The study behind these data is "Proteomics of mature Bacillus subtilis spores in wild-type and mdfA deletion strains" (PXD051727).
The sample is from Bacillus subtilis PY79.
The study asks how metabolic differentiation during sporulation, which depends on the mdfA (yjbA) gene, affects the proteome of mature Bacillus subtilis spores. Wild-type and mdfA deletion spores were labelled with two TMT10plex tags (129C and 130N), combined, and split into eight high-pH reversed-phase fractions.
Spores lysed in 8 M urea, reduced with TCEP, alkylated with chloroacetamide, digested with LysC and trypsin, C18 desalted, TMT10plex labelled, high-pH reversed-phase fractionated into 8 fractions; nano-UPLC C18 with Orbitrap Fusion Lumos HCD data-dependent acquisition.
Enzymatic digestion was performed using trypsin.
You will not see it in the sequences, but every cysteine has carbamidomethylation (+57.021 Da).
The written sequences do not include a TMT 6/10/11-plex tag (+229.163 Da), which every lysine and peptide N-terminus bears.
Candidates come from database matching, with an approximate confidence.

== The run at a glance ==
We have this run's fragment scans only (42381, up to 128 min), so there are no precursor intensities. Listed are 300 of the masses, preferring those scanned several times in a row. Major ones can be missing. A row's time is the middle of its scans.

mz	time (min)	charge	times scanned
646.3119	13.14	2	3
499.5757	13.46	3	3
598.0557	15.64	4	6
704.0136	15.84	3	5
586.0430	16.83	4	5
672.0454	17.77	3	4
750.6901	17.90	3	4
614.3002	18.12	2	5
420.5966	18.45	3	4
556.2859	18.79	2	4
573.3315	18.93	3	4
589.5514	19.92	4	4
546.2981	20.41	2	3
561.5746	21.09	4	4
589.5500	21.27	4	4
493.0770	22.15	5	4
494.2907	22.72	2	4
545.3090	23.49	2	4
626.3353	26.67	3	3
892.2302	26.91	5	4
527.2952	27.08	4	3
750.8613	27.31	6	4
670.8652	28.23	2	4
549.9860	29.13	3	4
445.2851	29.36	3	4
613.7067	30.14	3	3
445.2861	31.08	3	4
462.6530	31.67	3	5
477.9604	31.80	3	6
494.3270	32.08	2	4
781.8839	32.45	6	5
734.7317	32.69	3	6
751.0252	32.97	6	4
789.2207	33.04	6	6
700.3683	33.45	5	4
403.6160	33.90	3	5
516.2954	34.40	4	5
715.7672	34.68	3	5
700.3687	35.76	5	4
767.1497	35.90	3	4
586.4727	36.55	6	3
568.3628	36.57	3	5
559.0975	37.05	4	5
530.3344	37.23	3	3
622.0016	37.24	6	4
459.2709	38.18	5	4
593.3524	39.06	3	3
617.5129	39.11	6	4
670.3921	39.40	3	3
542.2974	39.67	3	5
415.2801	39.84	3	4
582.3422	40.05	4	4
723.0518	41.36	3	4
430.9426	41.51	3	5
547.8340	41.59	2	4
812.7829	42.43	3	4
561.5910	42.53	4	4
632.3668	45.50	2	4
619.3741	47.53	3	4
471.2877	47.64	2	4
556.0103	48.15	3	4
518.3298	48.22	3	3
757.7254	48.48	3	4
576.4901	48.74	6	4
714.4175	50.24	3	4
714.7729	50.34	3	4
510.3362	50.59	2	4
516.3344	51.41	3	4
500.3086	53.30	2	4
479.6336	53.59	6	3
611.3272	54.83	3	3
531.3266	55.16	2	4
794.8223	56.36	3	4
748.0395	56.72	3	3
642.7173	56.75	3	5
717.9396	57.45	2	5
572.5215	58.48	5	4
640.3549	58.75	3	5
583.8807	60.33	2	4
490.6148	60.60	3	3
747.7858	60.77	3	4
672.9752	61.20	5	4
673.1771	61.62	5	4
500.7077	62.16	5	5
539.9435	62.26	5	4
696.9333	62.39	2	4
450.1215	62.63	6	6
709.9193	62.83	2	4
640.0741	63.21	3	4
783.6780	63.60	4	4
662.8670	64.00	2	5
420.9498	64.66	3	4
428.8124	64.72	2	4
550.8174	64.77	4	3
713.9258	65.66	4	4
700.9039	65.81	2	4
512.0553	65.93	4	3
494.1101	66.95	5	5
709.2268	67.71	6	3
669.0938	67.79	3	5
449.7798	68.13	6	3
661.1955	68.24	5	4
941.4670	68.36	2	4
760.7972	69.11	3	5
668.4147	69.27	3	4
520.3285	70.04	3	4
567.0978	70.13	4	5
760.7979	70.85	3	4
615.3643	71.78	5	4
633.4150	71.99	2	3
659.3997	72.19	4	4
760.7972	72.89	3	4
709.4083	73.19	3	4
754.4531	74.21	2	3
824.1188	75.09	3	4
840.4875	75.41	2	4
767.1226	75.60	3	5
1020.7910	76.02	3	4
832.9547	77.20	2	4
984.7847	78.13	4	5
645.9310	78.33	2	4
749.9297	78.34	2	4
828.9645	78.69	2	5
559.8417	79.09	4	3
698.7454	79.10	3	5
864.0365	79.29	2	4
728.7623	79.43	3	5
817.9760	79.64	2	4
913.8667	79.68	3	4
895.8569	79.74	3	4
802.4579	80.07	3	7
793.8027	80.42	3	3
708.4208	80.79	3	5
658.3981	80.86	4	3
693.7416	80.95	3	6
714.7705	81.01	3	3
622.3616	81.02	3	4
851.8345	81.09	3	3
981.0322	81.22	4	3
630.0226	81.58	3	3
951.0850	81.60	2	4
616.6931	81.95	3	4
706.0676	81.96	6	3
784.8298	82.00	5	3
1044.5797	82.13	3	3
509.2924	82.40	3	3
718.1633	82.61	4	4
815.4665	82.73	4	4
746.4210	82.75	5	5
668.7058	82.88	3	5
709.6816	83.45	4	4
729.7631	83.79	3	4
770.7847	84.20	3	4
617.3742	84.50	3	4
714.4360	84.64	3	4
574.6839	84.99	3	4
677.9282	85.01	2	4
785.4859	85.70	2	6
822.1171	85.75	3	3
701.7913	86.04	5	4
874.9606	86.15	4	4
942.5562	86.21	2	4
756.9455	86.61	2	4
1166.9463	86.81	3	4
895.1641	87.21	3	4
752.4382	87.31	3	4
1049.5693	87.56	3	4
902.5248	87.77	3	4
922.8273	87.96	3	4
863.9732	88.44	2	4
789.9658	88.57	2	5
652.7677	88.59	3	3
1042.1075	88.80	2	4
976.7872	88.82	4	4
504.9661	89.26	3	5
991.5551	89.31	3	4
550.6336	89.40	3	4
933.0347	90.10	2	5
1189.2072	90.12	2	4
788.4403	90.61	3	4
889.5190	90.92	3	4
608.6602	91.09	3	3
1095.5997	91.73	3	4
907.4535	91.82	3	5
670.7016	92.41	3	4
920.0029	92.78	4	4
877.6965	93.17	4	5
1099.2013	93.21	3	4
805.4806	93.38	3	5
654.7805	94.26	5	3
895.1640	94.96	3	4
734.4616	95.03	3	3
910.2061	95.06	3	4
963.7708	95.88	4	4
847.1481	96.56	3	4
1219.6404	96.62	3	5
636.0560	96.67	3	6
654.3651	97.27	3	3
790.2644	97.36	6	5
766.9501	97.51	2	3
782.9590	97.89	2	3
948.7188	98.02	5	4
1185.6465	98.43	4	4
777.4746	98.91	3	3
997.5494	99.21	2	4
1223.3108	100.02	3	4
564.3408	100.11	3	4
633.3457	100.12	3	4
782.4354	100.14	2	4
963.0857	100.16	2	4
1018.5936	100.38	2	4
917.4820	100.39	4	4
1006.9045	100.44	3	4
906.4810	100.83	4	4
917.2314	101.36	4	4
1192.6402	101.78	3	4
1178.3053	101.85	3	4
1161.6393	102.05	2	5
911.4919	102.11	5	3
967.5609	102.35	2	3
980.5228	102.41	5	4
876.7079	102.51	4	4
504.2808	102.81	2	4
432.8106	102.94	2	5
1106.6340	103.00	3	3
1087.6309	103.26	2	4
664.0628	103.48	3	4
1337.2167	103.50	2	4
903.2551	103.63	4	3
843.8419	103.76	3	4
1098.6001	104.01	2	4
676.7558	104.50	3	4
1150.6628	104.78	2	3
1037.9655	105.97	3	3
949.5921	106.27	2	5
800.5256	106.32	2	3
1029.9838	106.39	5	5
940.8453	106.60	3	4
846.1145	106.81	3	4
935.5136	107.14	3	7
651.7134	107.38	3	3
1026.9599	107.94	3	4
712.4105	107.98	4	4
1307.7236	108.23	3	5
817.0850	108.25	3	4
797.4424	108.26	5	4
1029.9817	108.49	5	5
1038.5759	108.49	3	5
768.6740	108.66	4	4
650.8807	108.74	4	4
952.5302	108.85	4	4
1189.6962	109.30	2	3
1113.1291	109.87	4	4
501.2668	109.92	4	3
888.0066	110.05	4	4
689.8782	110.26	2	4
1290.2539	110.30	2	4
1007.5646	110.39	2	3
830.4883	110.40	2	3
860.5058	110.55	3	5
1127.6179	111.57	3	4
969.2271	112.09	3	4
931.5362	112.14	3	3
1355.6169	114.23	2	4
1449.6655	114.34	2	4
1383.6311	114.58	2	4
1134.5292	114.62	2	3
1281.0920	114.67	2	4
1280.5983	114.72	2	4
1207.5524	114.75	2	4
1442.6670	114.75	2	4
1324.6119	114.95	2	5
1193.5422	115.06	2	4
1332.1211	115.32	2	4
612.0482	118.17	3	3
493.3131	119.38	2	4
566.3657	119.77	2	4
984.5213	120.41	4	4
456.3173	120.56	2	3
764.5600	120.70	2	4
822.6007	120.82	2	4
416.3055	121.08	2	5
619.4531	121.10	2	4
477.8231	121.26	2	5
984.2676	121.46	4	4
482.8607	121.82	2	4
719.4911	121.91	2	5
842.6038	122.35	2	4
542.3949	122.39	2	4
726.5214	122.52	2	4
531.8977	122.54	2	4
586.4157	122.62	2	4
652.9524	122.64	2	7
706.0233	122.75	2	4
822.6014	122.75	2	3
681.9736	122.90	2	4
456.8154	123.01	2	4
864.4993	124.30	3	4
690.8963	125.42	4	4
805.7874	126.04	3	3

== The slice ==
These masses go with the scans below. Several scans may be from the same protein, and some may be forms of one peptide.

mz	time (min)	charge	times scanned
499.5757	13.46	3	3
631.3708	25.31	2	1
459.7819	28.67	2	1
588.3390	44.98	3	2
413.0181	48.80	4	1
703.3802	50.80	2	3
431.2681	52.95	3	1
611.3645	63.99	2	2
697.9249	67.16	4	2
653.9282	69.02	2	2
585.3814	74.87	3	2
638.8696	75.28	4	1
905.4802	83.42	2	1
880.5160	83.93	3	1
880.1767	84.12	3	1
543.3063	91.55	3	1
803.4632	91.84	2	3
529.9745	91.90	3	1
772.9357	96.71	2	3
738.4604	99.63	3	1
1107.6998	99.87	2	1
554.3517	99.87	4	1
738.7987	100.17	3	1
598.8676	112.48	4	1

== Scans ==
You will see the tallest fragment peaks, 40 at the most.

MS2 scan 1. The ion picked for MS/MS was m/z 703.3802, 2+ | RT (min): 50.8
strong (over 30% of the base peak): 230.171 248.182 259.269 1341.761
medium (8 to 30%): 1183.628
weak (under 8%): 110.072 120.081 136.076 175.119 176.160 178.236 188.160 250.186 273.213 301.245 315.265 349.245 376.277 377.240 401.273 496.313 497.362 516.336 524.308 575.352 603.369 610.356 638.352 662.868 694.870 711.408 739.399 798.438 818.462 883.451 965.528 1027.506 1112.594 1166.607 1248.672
Interpreted peaks:
ion	m/z
intact tag	230.171
b(1)	377.240
y(1)	376.277
a(1)	349.245
y(7)-CH4SO	965.528
b(3)	638.352
b(2)	524.308
a(2)	496.313
b(4)	739.399
y(4)-CH4SO	603.369
y(3)-CH4SO	516.336
y(6)-CH4SO	818.462
b(6)	883.451
a(4)	711.408
a(3)	610.356
imm. F	120.081
precursor-NH3++	694.870
Putative IDs:
1. FFNTSGM(+15.99)K | probable, 90%

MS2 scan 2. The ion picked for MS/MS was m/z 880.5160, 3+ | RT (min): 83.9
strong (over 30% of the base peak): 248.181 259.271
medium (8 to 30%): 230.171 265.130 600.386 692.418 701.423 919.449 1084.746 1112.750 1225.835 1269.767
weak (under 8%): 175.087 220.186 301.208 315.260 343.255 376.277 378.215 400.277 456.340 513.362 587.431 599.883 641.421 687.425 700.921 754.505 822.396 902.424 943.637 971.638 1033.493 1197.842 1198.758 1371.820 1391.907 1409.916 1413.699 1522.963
Interpreted peaks:
ion	m/z
b(6)	1112.750
intact tag	230.171
y(8)	919.449
b(7)	1225.835
a(6)	1084.746
b(9)	1409.916
y(7)	822.396
y(9)	1033.493
b(1)	343.255
y(13)	1413.699
y(8)-NH3	902.424
a(7)	1197.842
b(2)	456.340
b(9)-H2O	1391.907
a(1)	315.260
Putative IDs:
1. ILLKGELPSPVNPPSGCVFR with an M+1 precursor | probable, 90%

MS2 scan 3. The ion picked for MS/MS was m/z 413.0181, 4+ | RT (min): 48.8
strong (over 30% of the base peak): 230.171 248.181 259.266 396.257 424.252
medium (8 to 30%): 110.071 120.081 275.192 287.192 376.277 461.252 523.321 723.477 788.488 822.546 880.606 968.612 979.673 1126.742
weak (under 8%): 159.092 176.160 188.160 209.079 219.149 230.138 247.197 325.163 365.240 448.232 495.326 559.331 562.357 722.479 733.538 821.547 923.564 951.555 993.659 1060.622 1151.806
Interpreted peaks:
ion	m/z
b(2)	424.252
a(2)	396.257
intact tag	230.171
imm. H	110.071
y(1)	376.277
y(3)	880.606
y(4)	979.673
imm. F	120.081
y(5)	1126.742
b(1)	287.192
b(3)	523.321
y(2)	733.538
a(3)	495.326
Putative IDs:
1. GHVFVFKK | secure, 99%

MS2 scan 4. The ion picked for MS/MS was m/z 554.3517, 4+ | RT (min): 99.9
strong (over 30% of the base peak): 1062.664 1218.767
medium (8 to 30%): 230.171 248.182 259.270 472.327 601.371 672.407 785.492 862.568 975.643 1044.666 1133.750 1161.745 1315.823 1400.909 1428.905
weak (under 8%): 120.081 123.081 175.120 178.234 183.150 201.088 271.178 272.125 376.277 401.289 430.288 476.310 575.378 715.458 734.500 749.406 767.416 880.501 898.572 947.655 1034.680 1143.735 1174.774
Interpreted peaks:
ion	m/z
b(7)	1218.767
b(9)	1428.905
y(6)	672.407
a(9)	1400.909
y(5)	601.371
y(4)	472.327
b(6)	1161.745
b(5)-H2O	1044.666
b(4)	975.643
intact tag	230.171
y(7)	785.492
b(8)	1315.823
a(6)	1133.750
y(1)	175.120
b(6)-H2O	1143.735
a(4)	947.655
y(3)	401.289
y(2)-NH3	271.178
imm. F	120.081
int. AE	201.088
b(2)	734.500
int. AEA	272.125
y(8)	898.572
Putative IDs:
1. FKQLSVGPLLAEAIIR with an M+1 precursor | secure, 99%

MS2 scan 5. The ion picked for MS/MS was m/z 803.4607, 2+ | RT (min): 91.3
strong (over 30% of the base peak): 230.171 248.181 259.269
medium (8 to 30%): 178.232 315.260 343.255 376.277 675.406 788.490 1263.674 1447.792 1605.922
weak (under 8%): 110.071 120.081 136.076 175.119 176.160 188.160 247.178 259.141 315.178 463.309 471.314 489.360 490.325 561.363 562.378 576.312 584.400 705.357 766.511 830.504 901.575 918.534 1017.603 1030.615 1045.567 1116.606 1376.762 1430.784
Interpreted peaks:
ion	m/z
intact tag	230.171
precursor	1605.922
b(1)	343.255
a(1)	315.260
b(4)	675.406
y(12)	1263.674
b(5)	788.490
y(1)	175.119
y(11)	1116.606
imm. F	120.081
b(2)	490.325
y(6)	576.312
b(3)	561.363
b(6)	901.575
y(10)	1045.567
y(2)-NH3	259.141
b(7)	1030.615
y(7)	705.357
Putative IDs:
1. LFANLLETAGATR | secure, 99%

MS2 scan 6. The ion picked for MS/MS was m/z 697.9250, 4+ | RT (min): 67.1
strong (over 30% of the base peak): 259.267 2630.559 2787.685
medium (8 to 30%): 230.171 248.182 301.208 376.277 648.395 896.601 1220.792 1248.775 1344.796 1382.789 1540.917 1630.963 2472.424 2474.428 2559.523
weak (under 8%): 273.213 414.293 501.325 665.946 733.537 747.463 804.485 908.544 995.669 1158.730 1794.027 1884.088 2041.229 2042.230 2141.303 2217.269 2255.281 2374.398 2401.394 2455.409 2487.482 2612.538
Interpreted peaks:
ion	m/z
intact tag	230.171
y(9)	1540.917
b(8)	1248.775
y(7)	1344.796
b(1)	301.208
y(3)	896.601
b(4)	648.395
b(12)	1630.963
y(1)	376.277
y(5)	1158.730
b(5)	747.463
b(3)	501.325
y(12)	2042.230
b(2)	414.293
y(4)	995.669
y(13)	2141.303
b(6)	804.485
b(13)	1794.027
y(2)	733.537
a(1)	273.213
Putative IDs:
1. AISFVGSKPVGEYVYKK | secure, 99%

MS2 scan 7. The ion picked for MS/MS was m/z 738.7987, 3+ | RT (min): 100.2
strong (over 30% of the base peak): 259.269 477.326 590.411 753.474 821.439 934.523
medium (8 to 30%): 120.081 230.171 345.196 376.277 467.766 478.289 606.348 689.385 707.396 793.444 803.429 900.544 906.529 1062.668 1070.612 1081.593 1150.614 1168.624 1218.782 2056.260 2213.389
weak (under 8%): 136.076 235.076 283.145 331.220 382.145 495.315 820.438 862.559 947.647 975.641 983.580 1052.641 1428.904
Interpreted peaks:
ion	m/z
imm. F	120.081
intact tag	230.171
precursor	2213.389
b(5)	1062.668
b(7)	1218.782
b(9)	1428.904
b(3)	862.559
b(4)	975.641
a(4)	947.647
y(10)	1052.641
Putative IDs:
1. FKQLSVGPLLAEAIIR with an M+1 precursor | favoured, 75%
2. other | outside chance, 25%

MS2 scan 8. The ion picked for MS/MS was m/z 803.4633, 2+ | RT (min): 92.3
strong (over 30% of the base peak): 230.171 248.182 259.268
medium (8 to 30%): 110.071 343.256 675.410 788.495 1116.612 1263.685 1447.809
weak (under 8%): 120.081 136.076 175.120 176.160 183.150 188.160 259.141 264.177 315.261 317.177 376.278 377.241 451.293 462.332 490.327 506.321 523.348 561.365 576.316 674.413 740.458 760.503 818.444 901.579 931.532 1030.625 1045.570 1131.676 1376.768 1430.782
The same precursor as scan 5. Shared peaks include that scan's b(5), b(6), b(7), y(1), y(6), y(10), y(11) and y(12).
Interpreted peaks:
ion	m/z
intact tag	230.171
y(12)	1263.685
b(4)	675.410
b(1)	343.256
b(5)	788.495
y(11)	1116.612
y(1)	175.120
b(2)	490.327
imm. F	120.081
a(1)	315.261
y(6)	576.316
b(7)	1030.625
b(6)	901.579
y(9)	931.532
b(3)	561.365
a(5)	760.503
y(8)	818.444
y(10)	1045.570
a(2)	462.332
b(8)	1131.676
y(2)-NH3	259.141
Putative IDs:
1. LFANLLETAGATR | secure, 99%

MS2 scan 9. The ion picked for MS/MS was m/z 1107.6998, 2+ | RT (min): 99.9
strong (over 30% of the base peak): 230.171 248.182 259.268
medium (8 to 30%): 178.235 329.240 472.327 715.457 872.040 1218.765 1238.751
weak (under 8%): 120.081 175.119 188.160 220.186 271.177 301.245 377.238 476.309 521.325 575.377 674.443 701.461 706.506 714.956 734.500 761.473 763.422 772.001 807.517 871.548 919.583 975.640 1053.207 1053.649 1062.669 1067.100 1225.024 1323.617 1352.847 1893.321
Interpreted peaks:
ion	m/z
intact tag	230.171
b(7)	1218.765
b(9)++ isotope	715.457
y(4)	472.327
y(12)	1238.751
b(4)	975.640
y(1)	175.119
b(5)	1062.669
b(9)++	714.956
a(2)	706.506
b(1)	377.238
b(2)	734.500
y(2)-NH3	271.177
imm. F	120.081
b(12)++	871.548
Putative IDs:
1. FKQLSVGPLLAEAIIR with an M+1 precursor | secure, 99%

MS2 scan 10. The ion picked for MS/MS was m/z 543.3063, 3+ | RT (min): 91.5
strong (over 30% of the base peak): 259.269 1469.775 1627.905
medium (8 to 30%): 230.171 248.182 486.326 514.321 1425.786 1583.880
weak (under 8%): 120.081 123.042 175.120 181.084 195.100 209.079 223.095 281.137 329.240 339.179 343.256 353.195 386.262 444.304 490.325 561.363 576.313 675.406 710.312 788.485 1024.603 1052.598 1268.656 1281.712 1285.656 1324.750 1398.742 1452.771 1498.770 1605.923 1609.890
Interpreted peaks:
ion	m/z
precursor	1627.905
intact tag	230.171
b(4)	675.406
y(1)	175.120
y(12)	1285.656
b(10)	1281.712
b(5)	788.485
y(6)	576.313
b(3)	561.363
b(1)	343.256
imm. F	120.081
a(7)	1024.603
b(7)	1052.598
b(2)	490.325
y(7)-NH3	710.312
Putative IDs:
1. LFANLLETAGATR and a sodium ion in place of a proton (+21.982 Da), position not fixed by the fragments | uncertain, 40%
2. other | uncertain, 60%

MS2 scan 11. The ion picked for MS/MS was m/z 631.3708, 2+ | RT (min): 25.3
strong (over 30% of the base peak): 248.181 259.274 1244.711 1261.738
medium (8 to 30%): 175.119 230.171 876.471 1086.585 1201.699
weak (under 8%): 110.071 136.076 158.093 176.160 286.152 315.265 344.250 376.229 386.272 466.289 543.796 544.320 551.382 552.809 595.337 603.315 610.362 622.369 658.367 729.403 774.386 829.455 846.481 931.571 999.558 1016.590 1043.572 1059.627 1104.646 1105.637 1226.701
Interpreted peaks:
ion	m/z
precursor	1261.738
y(9)	876.471
y(1)	175.119
intact tag	230.171
b(8)	1016.590
b(6)-NH3	829.455
precursor-H2O++	622.369
y(8)	729.403
b(1)	386.272
b(6)	846.481
y(7)	658.367
b(8)-NH3	999.558
y(1)-NH3	158.093
b(9)++	544.320
y(3)-NH3	286.152
Putative IDs:
1. RFAGQGLGAR | probable, 90%

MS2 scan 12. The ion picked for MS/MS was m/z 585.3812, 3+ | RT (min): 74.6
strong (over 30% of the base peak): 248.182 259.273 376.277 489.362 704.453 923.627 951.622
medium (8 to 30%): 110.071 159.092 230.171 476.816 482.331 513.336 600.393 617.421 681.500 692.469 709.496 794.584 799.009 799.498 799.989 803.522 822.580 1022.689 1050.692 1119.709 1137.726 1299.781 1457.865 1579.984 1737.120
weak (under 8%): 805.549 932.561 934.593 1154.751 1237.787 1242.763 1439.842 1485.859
Interpreted peaks:
ion	m/z
b(6)	951.622
y(1)	376.277
y(4)	704.453
a(6)	923.627
y(2)	489.362
intact tag	230.171
a(4)	681.500
b(5)	822.580
a(5)	794.584
b(4)	709.496
b(8)	1137.726
b(4)-NH3	692.469
b(7)	1050.692
b(2)-NH3	482.331
y(5)	803.522
y(3)	617.421
y(3)-NH3	600.393
b(8)-H2O	1119.709
y(9)-H2O	1237.787
b(5)-NH3	805.549
b(6)-NH3	934.593
y(6)	932.561
Putative IDs:
1. RLPLLEVSQLK | secure, 99%

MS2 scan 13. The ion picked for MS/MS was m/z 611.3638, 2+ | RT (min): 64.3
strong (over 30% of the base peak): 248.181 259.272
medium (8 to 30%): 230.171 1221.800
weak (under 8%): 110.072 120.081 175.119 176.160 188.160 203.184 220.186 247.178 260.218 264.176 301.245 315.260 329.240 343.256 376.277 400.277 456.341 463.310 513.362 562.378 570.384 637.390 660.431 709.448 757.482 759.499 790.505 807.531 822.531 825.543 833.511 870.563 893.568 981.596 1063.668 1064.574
Interpreted peaks:
ion	m/z
intact tag	230.171
y(1)	376.277
b(2)	400.277
b(1)	343.256
y(2)	463.310
a(1)	315.260
Putative IDs:
1. LGTQESK with an M+1 precursor | outside chance, 15%
2. LASFLSAQR | outside chance, 10%
3. other | favoured, 75%

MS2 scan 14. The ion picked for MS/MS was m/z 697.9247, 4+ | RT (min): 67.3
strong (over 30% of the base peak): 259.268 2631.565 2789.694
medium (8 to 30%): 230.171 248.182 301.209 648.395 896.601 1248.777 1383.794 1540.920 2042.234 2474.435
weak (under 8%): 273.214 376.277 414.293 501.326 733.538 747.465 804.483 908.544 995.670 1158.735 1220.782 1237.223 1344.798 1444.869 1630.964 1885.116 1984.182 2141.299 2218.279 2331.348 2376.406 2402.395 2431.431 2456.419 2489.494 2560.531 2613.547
Same precursor as scan 6 and at about the same time. The peaks in common include scan 6's y(2), y(3), y(4), y(5), y(7), y(9), y(12) and y(13).
Interpreted peaks:
ion	m/z
intact tag	230.171
y(9)	1540.920
y(12)	2042.234
b(8)	1248.777
b(1)	301.209
y(3)	896.601
b(4)	648.395
y(7)	1344.798
y(13)	2141.299
a(8)	1220.782
y(1)	376.277
b(3)	501.326
b(2)	414.293
b(5)	747.465
y(5)	1158.735
y(4)	995.670
b(12)	1630.964
y(2)	733.538
b(6)	804.483
a(1)	273.214
Putative IDs:
1. AISFVGSKPVGEYVYKK | secure, 99%

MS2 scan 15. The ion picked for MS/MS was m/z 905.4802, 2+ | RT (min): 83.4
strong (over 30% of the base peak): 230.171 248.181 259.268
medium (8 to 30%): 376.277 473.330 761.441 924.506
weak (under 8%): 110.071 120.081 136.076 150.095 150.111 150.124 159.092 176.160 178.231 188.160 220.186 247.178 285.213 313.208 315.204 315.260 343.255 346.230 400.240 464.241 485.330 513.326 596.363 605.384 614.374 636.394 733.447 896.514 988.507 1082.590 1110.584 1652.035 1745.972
Interpreted peaks:
ion	m/z
intact tag	230.171
y(2)	473.330
y(1)	376.277
b(5)-CH4SO	761.441
b(6)-CH4SO	924.506
b(4)-CH4SO	614.374
imm. Y	136.076
y(3)	636.394
b(7)-CH4SO	1110.584
b(3)-CH4SO	513.326
imm. W	159.092
b(2)-CH4SO	400.240
imm. F	120.081
b(6)	988.507
b(2)	464.241
Putative IDs:
1. M(+15.99)SLTFYWYPK | probable, 90%

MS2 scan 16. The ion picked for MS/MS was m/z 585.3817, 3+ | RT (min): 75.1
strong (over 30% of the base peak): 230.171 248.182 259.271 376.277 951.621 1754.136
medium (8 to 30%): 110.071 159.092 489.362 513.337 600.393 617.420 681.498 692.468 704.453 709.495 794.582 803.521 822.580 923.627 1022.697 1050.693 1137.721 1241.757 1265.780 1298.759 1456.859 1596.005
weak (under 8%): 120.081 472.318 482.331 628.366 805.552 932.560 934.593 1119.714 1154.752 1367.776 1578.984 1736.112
Same precursor as scan 12. Recurring here: that scan's b(7), b(8), y(1), y(2), y(3), y(4), y(5) and y(6).
Interpreted peaks:
ion	m/z
b(6)	951.621
precursor	1754.136
y(1)	376.277
intact tag	230.171
a(6)	923.627
y(4)	704.453
y(2)	489.362
a(4)	681.498
b(5)	822.580
a(5)	794.582
b(4)	709.495
b(7)	1050.693
b(8)	1137.721
b(4)-NH3	692.468
y(3)	617.420
b(9)	1265.780
y(3)-NH3	600.393
y(5)	803.521
a(7)	1022.697
b(2)-NH3	482.331
b(8)-H2O	1119.714
b(6)-NH3	934.593
y(6)	932.560
b(5)-NH3	805.552
Putative IDs:
1. RLPLLEVSQLK | secure, 99%

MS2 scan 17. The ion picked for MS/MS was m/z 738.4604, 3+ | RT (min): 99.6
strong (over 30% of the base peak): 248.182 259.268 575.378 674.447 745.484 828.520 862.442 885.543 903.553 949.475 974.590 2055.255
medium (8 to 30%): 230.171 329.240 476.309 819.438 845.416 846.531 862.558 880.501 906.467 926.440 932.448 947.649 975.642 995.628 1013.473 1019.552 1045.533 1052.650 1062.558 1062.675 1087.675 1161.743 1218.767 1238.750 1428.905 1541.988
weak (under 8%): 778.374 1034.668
Interpreted peaks:
ion	m/z
intact tag	230.171
b(5)	1062.675
b(7)	1218.767
y(10)	1052.650
b(9)	1428.905
a(4)	947.649
b(4)	975.642
b(3)	862.558
y(9)	995.628
y(12)	1238.750
b(6)	1161.743
b(10)	1541.988
Putative IDs:
1. FKQLSVGPLLAEAIIR | probable, 90%

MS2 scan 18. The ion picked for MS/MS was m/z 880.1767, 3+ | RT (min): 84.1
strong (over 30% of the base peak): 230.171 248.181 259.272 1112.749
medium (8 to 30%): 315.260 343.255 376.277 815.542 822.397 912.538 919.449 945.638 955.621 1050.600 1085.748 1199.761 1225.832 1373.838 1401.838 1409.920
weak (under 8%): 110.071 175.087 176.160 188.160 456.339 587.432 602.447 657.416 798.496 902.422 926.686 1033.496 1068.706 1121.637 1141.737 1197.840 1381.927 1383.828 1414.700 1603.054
Interpreted peaks:
ion	m/z
b(6)	1112.749
intact tag	230.171
y(8)	919.449
b(7)	1225.832
b(9)	1409.920
y(7)	822.397
b(1)	343.255
a(1)	315.260
b(2)	456.339
y(9)	1033.496
y(8)-NH3	902.422
a(7)	1197.840
b(4)	926.686
a(9)	1381.927
int. LKGE	657.416
Putative IDs:
1. ILLKGELPSPVNPPSGCVFR | probable, 90%

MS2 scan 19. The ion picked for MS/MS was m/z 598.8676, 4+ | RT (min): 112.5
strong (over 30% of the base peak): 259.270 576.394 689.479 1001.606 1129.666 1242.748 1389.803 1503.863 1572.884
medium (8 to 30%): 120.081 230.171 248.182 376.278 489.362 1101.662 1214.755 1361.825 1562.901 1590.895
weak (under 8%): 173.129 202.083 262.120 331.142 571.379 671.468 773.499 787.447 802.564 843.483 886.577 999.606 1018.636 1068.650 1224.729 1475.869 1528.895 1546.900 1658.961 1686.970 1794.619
Interpreted peaks:
ion	m/z
b(6)	1129.666
b(7)	1242.748
b(5)	1001.606
b(9)	1503.863
y(3)	576.394
b(10)-H2O	1572.884
y(4)	689.479
y(1)	376.278
a(7)	1214.755
b(10)	1590.895
y(2)	489.362
imm. F	120.081
intact tag	230.171
a(10)	1562.901
b(3)	773.499
b(4)	886.577
a(9)	1475.869
b(11)-H2O++	843.483
y(4)-H2O	671.468
b(7)-H2O	1224.729
int. FN	262.120
y(5)	802.564
int. NS	202.083
Putative IDs:
1. GKELDQLFNSILSLK | secure, 99%

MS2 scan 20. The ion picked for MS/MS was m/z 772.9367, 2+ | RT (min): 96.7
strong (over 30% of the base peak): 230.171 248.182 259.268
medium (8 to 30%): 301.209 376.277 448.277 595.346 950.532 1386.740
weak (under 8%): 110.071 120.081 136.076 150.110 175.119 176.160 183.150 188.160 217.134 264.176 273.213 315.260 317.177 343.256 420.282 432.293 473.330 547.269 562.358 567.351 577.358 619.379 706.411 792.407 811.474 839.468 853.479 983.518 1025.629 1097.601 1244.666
Interpreted peaks:
ion	m/z
intact tag	230.171
y(6)	950.532
b(2)	448.277
b(1)	301.209
y(1)	376.277
b(3)	595.346
y(4)	706.411
a(3)	567.351
imm. F	120.081
a(1)	273.213
y(7)	1097.601
y(3)	619.379
a(2)	420.282
y(2)	562.358
y(5)	853.479
y(8)	1244.666
b(7)	983.518
a(5)	811.474
b(5)	839.468
Putative IDs:
1. AFFPFSGWK | secure, 99%

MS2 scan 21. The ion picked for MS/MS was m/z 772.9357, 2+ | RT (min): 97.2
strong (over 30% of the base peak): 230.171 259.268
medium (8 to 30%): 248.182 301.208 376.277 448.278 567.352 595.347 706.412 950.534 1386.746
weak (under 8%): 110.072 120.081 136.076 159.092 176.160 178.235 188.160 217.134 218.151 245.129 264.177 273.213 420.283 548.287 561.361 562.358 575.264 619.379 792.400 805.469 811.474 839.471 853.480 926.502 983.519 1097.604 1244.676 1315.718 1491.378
Same precursor as scan 20. The peaks in common include that scan's y(1), y(2), y(3), y(4), y(5), y(6), y(7) and y(8).
Interpreted peaks:
ion	m/z
intact tag	230.171
y(6)	950.534
b(2)	448.278
b(1)	301.208
y(1)	376.277
a(3)	567.352
y(4)	706.412
b(3)	595.347
y(3)	619.379
a(1)	273.213
a(2)	420.283
imm. F	120.081
y(7)	1097.604
y(2)	562.358
y(5)	853.480
imm. W	159.092
int. FP-CO	217.134
b(5)	839.471
y(8)	1244.676
int. FP	245.129
a(5)	811.474
b(6)	926.502
b(7)	983.519
int. PFSGW	575.264
Putative IDs:
1. AFFPFSGWK | secure, 99%

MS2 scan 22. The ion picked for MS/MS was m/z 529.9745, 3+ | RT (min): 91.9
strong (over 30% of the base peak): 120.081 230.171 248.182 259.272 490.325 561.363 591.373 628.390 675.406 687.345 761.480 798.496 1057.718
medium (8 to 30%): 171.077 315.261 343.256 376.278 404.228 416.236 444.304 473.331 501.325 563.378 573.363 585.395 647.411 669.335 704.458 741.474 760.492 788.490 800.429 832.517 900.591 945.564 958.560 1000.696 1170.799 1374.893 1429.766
Against scan 5, this peptide measures about 18.01 Da lighter. Shared peaks include scan 5's b(1), b(2), b(3), b(4) and b(5). Moved by the same mass: scan 5's y(7) to 687.345.
Interpreted peaks:
ion	m/z
b(4)	675.406
y(7)	687.345
intact tag	230.171
b(3)	561.363
imm. F	120.081
b(2)	490.325
b(5)	788.490
b(1)	343.256
y(8)	800.429
a(4)	647.411
y(7)-H2O	669.335
a(1)	315.261
a(5)	760.492
y(4)	404.228
Putative IDs:
1. LFANLLET(-18.01)AGATR | uncertain, 60%
2. LFANLLE(-18.01)TAGATR | outside chance, 25%
3. other | outside chance, 15%

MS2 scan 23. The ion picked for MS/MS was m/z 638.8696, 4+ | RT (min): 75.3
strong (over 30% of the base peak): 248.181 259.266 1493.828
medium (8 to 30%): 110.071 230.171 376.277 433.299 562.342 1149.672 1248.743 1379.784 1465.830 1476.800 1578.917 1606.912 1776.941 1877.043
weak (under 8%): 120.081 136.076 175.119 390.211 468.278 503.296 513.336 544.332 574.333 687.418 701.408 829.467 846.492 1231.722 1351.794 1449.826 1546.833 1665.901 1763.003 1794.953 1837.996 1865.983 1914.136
Interpreted peaks:
ion	m/z
b(11)	1493.828
b(10)	1379.784
a(12)	1578.917
b(8)	1149.672
y(3)	562.342
intact tag	230.171
y(2)	433.299
b(9)	1248.743
b(11)-NH3	1476.800
b(15)	1877.043
y(1)	376.277
b(12)	1606.912
a(11)	1465.830
b(14)	1763.003
y(6)	846.492
b(9)-NH3	1231.722
y(6)-NH3	829.467
a(10)	1351.794
y(3)-H2O	544.332
Putative IDs:
1. RPRPNVAEVMNIVGNIEGK with an M+1 precursor | secure, 99%

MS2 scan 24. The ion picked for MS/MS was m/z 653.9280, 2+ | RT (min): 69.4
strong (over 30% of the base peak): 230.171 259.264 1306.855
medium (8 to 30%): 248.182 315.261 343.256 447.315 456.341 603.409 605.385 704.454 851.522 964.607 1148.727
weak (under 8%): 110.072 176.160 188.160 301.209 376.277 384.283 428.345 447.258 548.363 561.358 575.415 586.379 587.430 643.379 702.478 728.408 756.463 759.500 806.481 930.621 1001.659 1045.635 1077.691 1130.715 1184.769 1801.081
Interpreted peaks:
ion	m/z
intact tag	230.171
precursor	1306.855
b(1)	343.256
b(2)	456.341
b(3)	603.409
a(1)	315.261
y(6)	964.607
b(4)	704.454
y(5)	851.522
a(3)	575.415
a(2)	428.345
y(3)-NH3	586.379
Putative IDs:
1. LLFTKAR | outside chance, 35%
2. other | favoured, 65%

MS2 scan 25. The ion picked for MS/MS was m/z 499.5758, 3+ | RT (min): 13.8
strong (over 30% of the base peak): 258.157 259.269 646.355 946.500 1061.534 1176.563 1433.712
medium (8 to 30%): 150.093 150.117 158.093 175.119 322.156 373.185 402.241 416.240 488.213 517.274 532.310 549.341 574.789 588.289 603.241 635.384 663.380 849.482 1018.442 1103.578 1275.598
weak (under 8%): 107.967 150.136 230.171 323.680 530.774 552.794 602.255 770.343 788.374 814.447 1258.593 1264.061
Interpreted peaks:
ion	m/z
y(2)-CH4SO	258.157
b(3)-NH3	646.355
b(8)++	588.289
b(3)	663.380
b(2)	549.341
a(3)	635.384
y(3)-CH4SO	373.185
y(1)	175.119
y(4)-CH4SO	488.213
b(2)-NH3	532.310
y(2)	322.156
y(1)-NH3	158.093
b(5)++	416.240
intact tag	230.171
b(7)++	530.774
b(3)-NH3++	323.680
y(7)-CH4SO	770.343
b(5)-NH3	814.447
y(5)-CH4SO	602.255
Putative IDs:
1. YRNPANDDM(+15.99)R | secure, 99%

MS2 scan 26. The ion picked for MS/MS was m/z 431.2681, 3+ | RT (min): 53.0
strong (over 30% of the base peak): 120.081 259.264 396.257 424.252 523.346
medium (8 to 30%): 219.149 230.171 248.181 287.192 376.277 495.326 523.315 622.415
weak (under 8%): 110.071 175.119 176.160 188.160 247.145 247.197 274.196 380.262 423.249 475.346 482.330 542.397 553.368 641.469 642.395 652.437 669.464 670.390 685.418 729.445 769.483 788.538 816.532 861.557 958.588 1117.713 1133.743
Compared with scan 3, this peptide measures about 357.26 Da lighter. Recurring here: scan 3's b(1), b(2) and y(1). Moved by the same mass: that scan's y(3) to 523.346 (y(2) here), y(4) to 622.415 (y(3) here), y(5) to 769.483 (y(4) here).
Interpreted peaks:
ion	m/z
b(2)	424.252
a(2)	396.257
imm. F	120.081
y(2)	523.346
y(1)	376.277
intact tag	230.171
y(3)	622.415
a(3)	495.326
b(1)	287.192
int. VF-CO	219.149
a(4)	642.395
b(4)	670.390
y(4)	769.483
imm. H	110.071
int. VF	247.145
Putative IDs:
1. GHVFVFK | secure, 99%

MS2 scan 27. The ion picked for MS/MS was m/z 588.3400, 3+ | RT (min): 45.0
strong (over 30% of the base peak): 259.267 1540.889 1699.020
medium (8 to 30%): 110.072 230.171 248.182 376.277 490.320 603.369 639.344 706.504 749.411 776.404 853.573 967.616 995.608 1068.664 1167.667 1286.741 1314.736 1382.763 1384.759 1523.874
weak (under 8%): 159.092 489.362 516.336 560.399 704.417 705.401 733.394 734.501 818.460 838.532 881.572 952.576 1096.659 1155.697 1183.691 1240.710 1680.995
Against scan 1, this peptide measures about 357.25 Da heavier. Shared peaks include scan 1's y(1). Shifted by that mass: scan 1's b(1) to 734.501 (b(2) here), b(2) to 881.572 (b(3) here), b(3) to 995.608 (b(4) here), b(4) to 1096.659 (b(5) here), b(6) to 1240.710 (b(7) here).
Interpreted peaks:
ion	m/z
intact tag	230.171
y(1)	376.277
a(3)	853.573
b(4)	995.608
a(2)	706.504
a(5)	1068.664
y(4)-CH4SO	603.369
a(4)	967.616
a(6)	1155.697
b(2)	734.501
b(3)	881.572
b(7)	1240.710
y(3)-CH4SO	516.336
b(5)	1096.659
y(6)-CH4SO	818.460
y(5)-CH4SO	704.417
b(6)	1183.691
Putative IDs:
1. KFFNTSGM(+15.99)K | probable, 85%
2. other | outside chance, 15%

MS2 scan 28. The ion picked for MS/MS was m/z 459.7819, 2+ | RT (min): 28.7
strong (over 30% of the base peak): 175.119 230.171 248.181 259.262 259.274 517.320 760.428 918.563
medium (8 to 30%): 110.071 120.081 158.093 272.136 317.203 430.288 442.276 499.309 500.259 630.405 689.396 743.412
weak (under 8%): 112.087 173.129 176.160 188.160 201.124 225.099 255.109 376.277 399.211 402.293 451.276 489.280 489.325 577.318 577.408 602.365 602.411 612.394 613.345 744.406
Interpreted peaks:
ion	m/z
precursor	918.563
intact tag	230.171
y(1)	175.119
b(2)	430.288
b(1)	317.203
b(4)	630.405
y(3)-NH3	272.136
y(1)-NH3	158.093
y(5)	489.280
a(2)	402.293
y(6)	602.365
a(4)	602.411
imm. R-NH3	112.087
b(4)-H2O	612.394
Putative IDs:
1. SILSGGR | uncertain, 55%
2. other | uncertain, 45%

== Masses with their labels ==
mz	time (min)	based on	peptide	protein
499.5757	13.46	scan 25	YRNPANDDM(+15.99)R	yhcN
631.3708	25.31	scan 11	RFAGQGLGAR	yesJ
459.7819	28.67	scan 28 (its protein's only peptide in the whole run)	SILSGGR (uncertain)	PBSX family phage terminase large subunit (A0AAX3RPT6), if the peptide is right (rests on one peptide)
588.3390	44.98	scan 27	KFFNTSGM(+15.99)K	yusI
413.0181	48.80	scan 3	GHVFVFKK	yesJ
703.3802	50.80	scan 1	FFNTSGM(+15.99)K	yusI
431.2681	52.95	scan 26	GHVFVFK	yesJ
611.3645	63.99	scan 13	LGTQESK with an M+1 precursor (only a guess)	-
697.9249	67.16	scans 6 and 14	AISFVGSKPVGEYVYKK	iolA
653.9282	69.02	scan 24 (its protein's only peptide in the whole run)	LLFTKAR (only a guess)	Uncharacterized protein (A0AC61YYE2), if the peptide is right (rests on one peptide)
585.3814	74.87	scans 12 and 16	RLPLLEVSQLK	ykfD
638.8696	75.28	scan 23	RPRPNVAEVMNIVGNIEGK with an M+1 precursor	prs
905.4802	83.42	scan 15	M(+15.99)SLTFYWYPK	yusI
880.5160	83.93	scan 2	ILLKGELPSPVNPPSGCVFR with an M+1 precursor	ykfD
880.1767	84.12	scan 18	ILLKGELPSPVNPPSGCVFR	ykfD
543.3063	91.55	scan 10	LFANLLETAGATR with a sodium ion in place of a proton (+21.982 Da) (unlocalised) (only a guess)	prs, if the peptide is right
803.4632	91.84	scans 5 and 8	LFANLLETAGATR	prs
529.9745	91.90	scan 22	LFANLLET(-18.01)AGATR (site uncertain)	prs
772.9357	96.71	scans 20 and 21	AFFPFSGWK	iolA
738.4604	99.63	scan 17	FKQLSVGPLLAEAIIR	prs
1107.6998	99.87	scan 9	FKQLSVGPLLAEAIIR with an M+1 precursor	prs
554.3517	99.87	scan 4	FKQLSVGPLLAEAIIR with an M+1 precursor	prs
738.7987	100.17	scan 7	FKQLSVGPLLAEAIIR with an M+1 precursor (uncertain)	prs, if the peptide is right
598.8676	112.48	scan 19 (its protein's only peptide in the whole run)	GKELDQLFNSILSLK	yerC (rests on one peptide)

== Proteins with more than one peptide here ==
- Scans 1, 15 and 27: 3 peptides of Uncharacterized protein YusI (yusI, O32175). These scans cover residues 1-10 and 56-64 of its 118 residues.
- Scans 2, 12, 16 and 18: 2 peptides of Putative oligopeptide transport ATP-binding protein YkfD (ykfD, C0SP98). These scans cover residues 3-13 and 269-288 of its 329 residues.
- Scans 3, 11 and 26: 3 peptides of Uncharacterized N-acetyltransferase YesJ (yesJ, O31513). These scans cover residues 66-73 and 114-123 of its 180 residues.
- Scans 4, 5, 8, 9, 17, 22 and 23: 3 peptides of Ribose-phosphate pyrophosphokinase (prs, P14193). These scans cover residues 117-129, 200-218 and 290-305 of its 317 residues. Scans 7 and 10 may belong here too.
- Scans 6, 14, 20 and 21: 2 peptides of Malonate-semialdehyde dehydrogenase (iolA, P42412). These scans cover residues 223-239 and 445-453 of its 487 residues.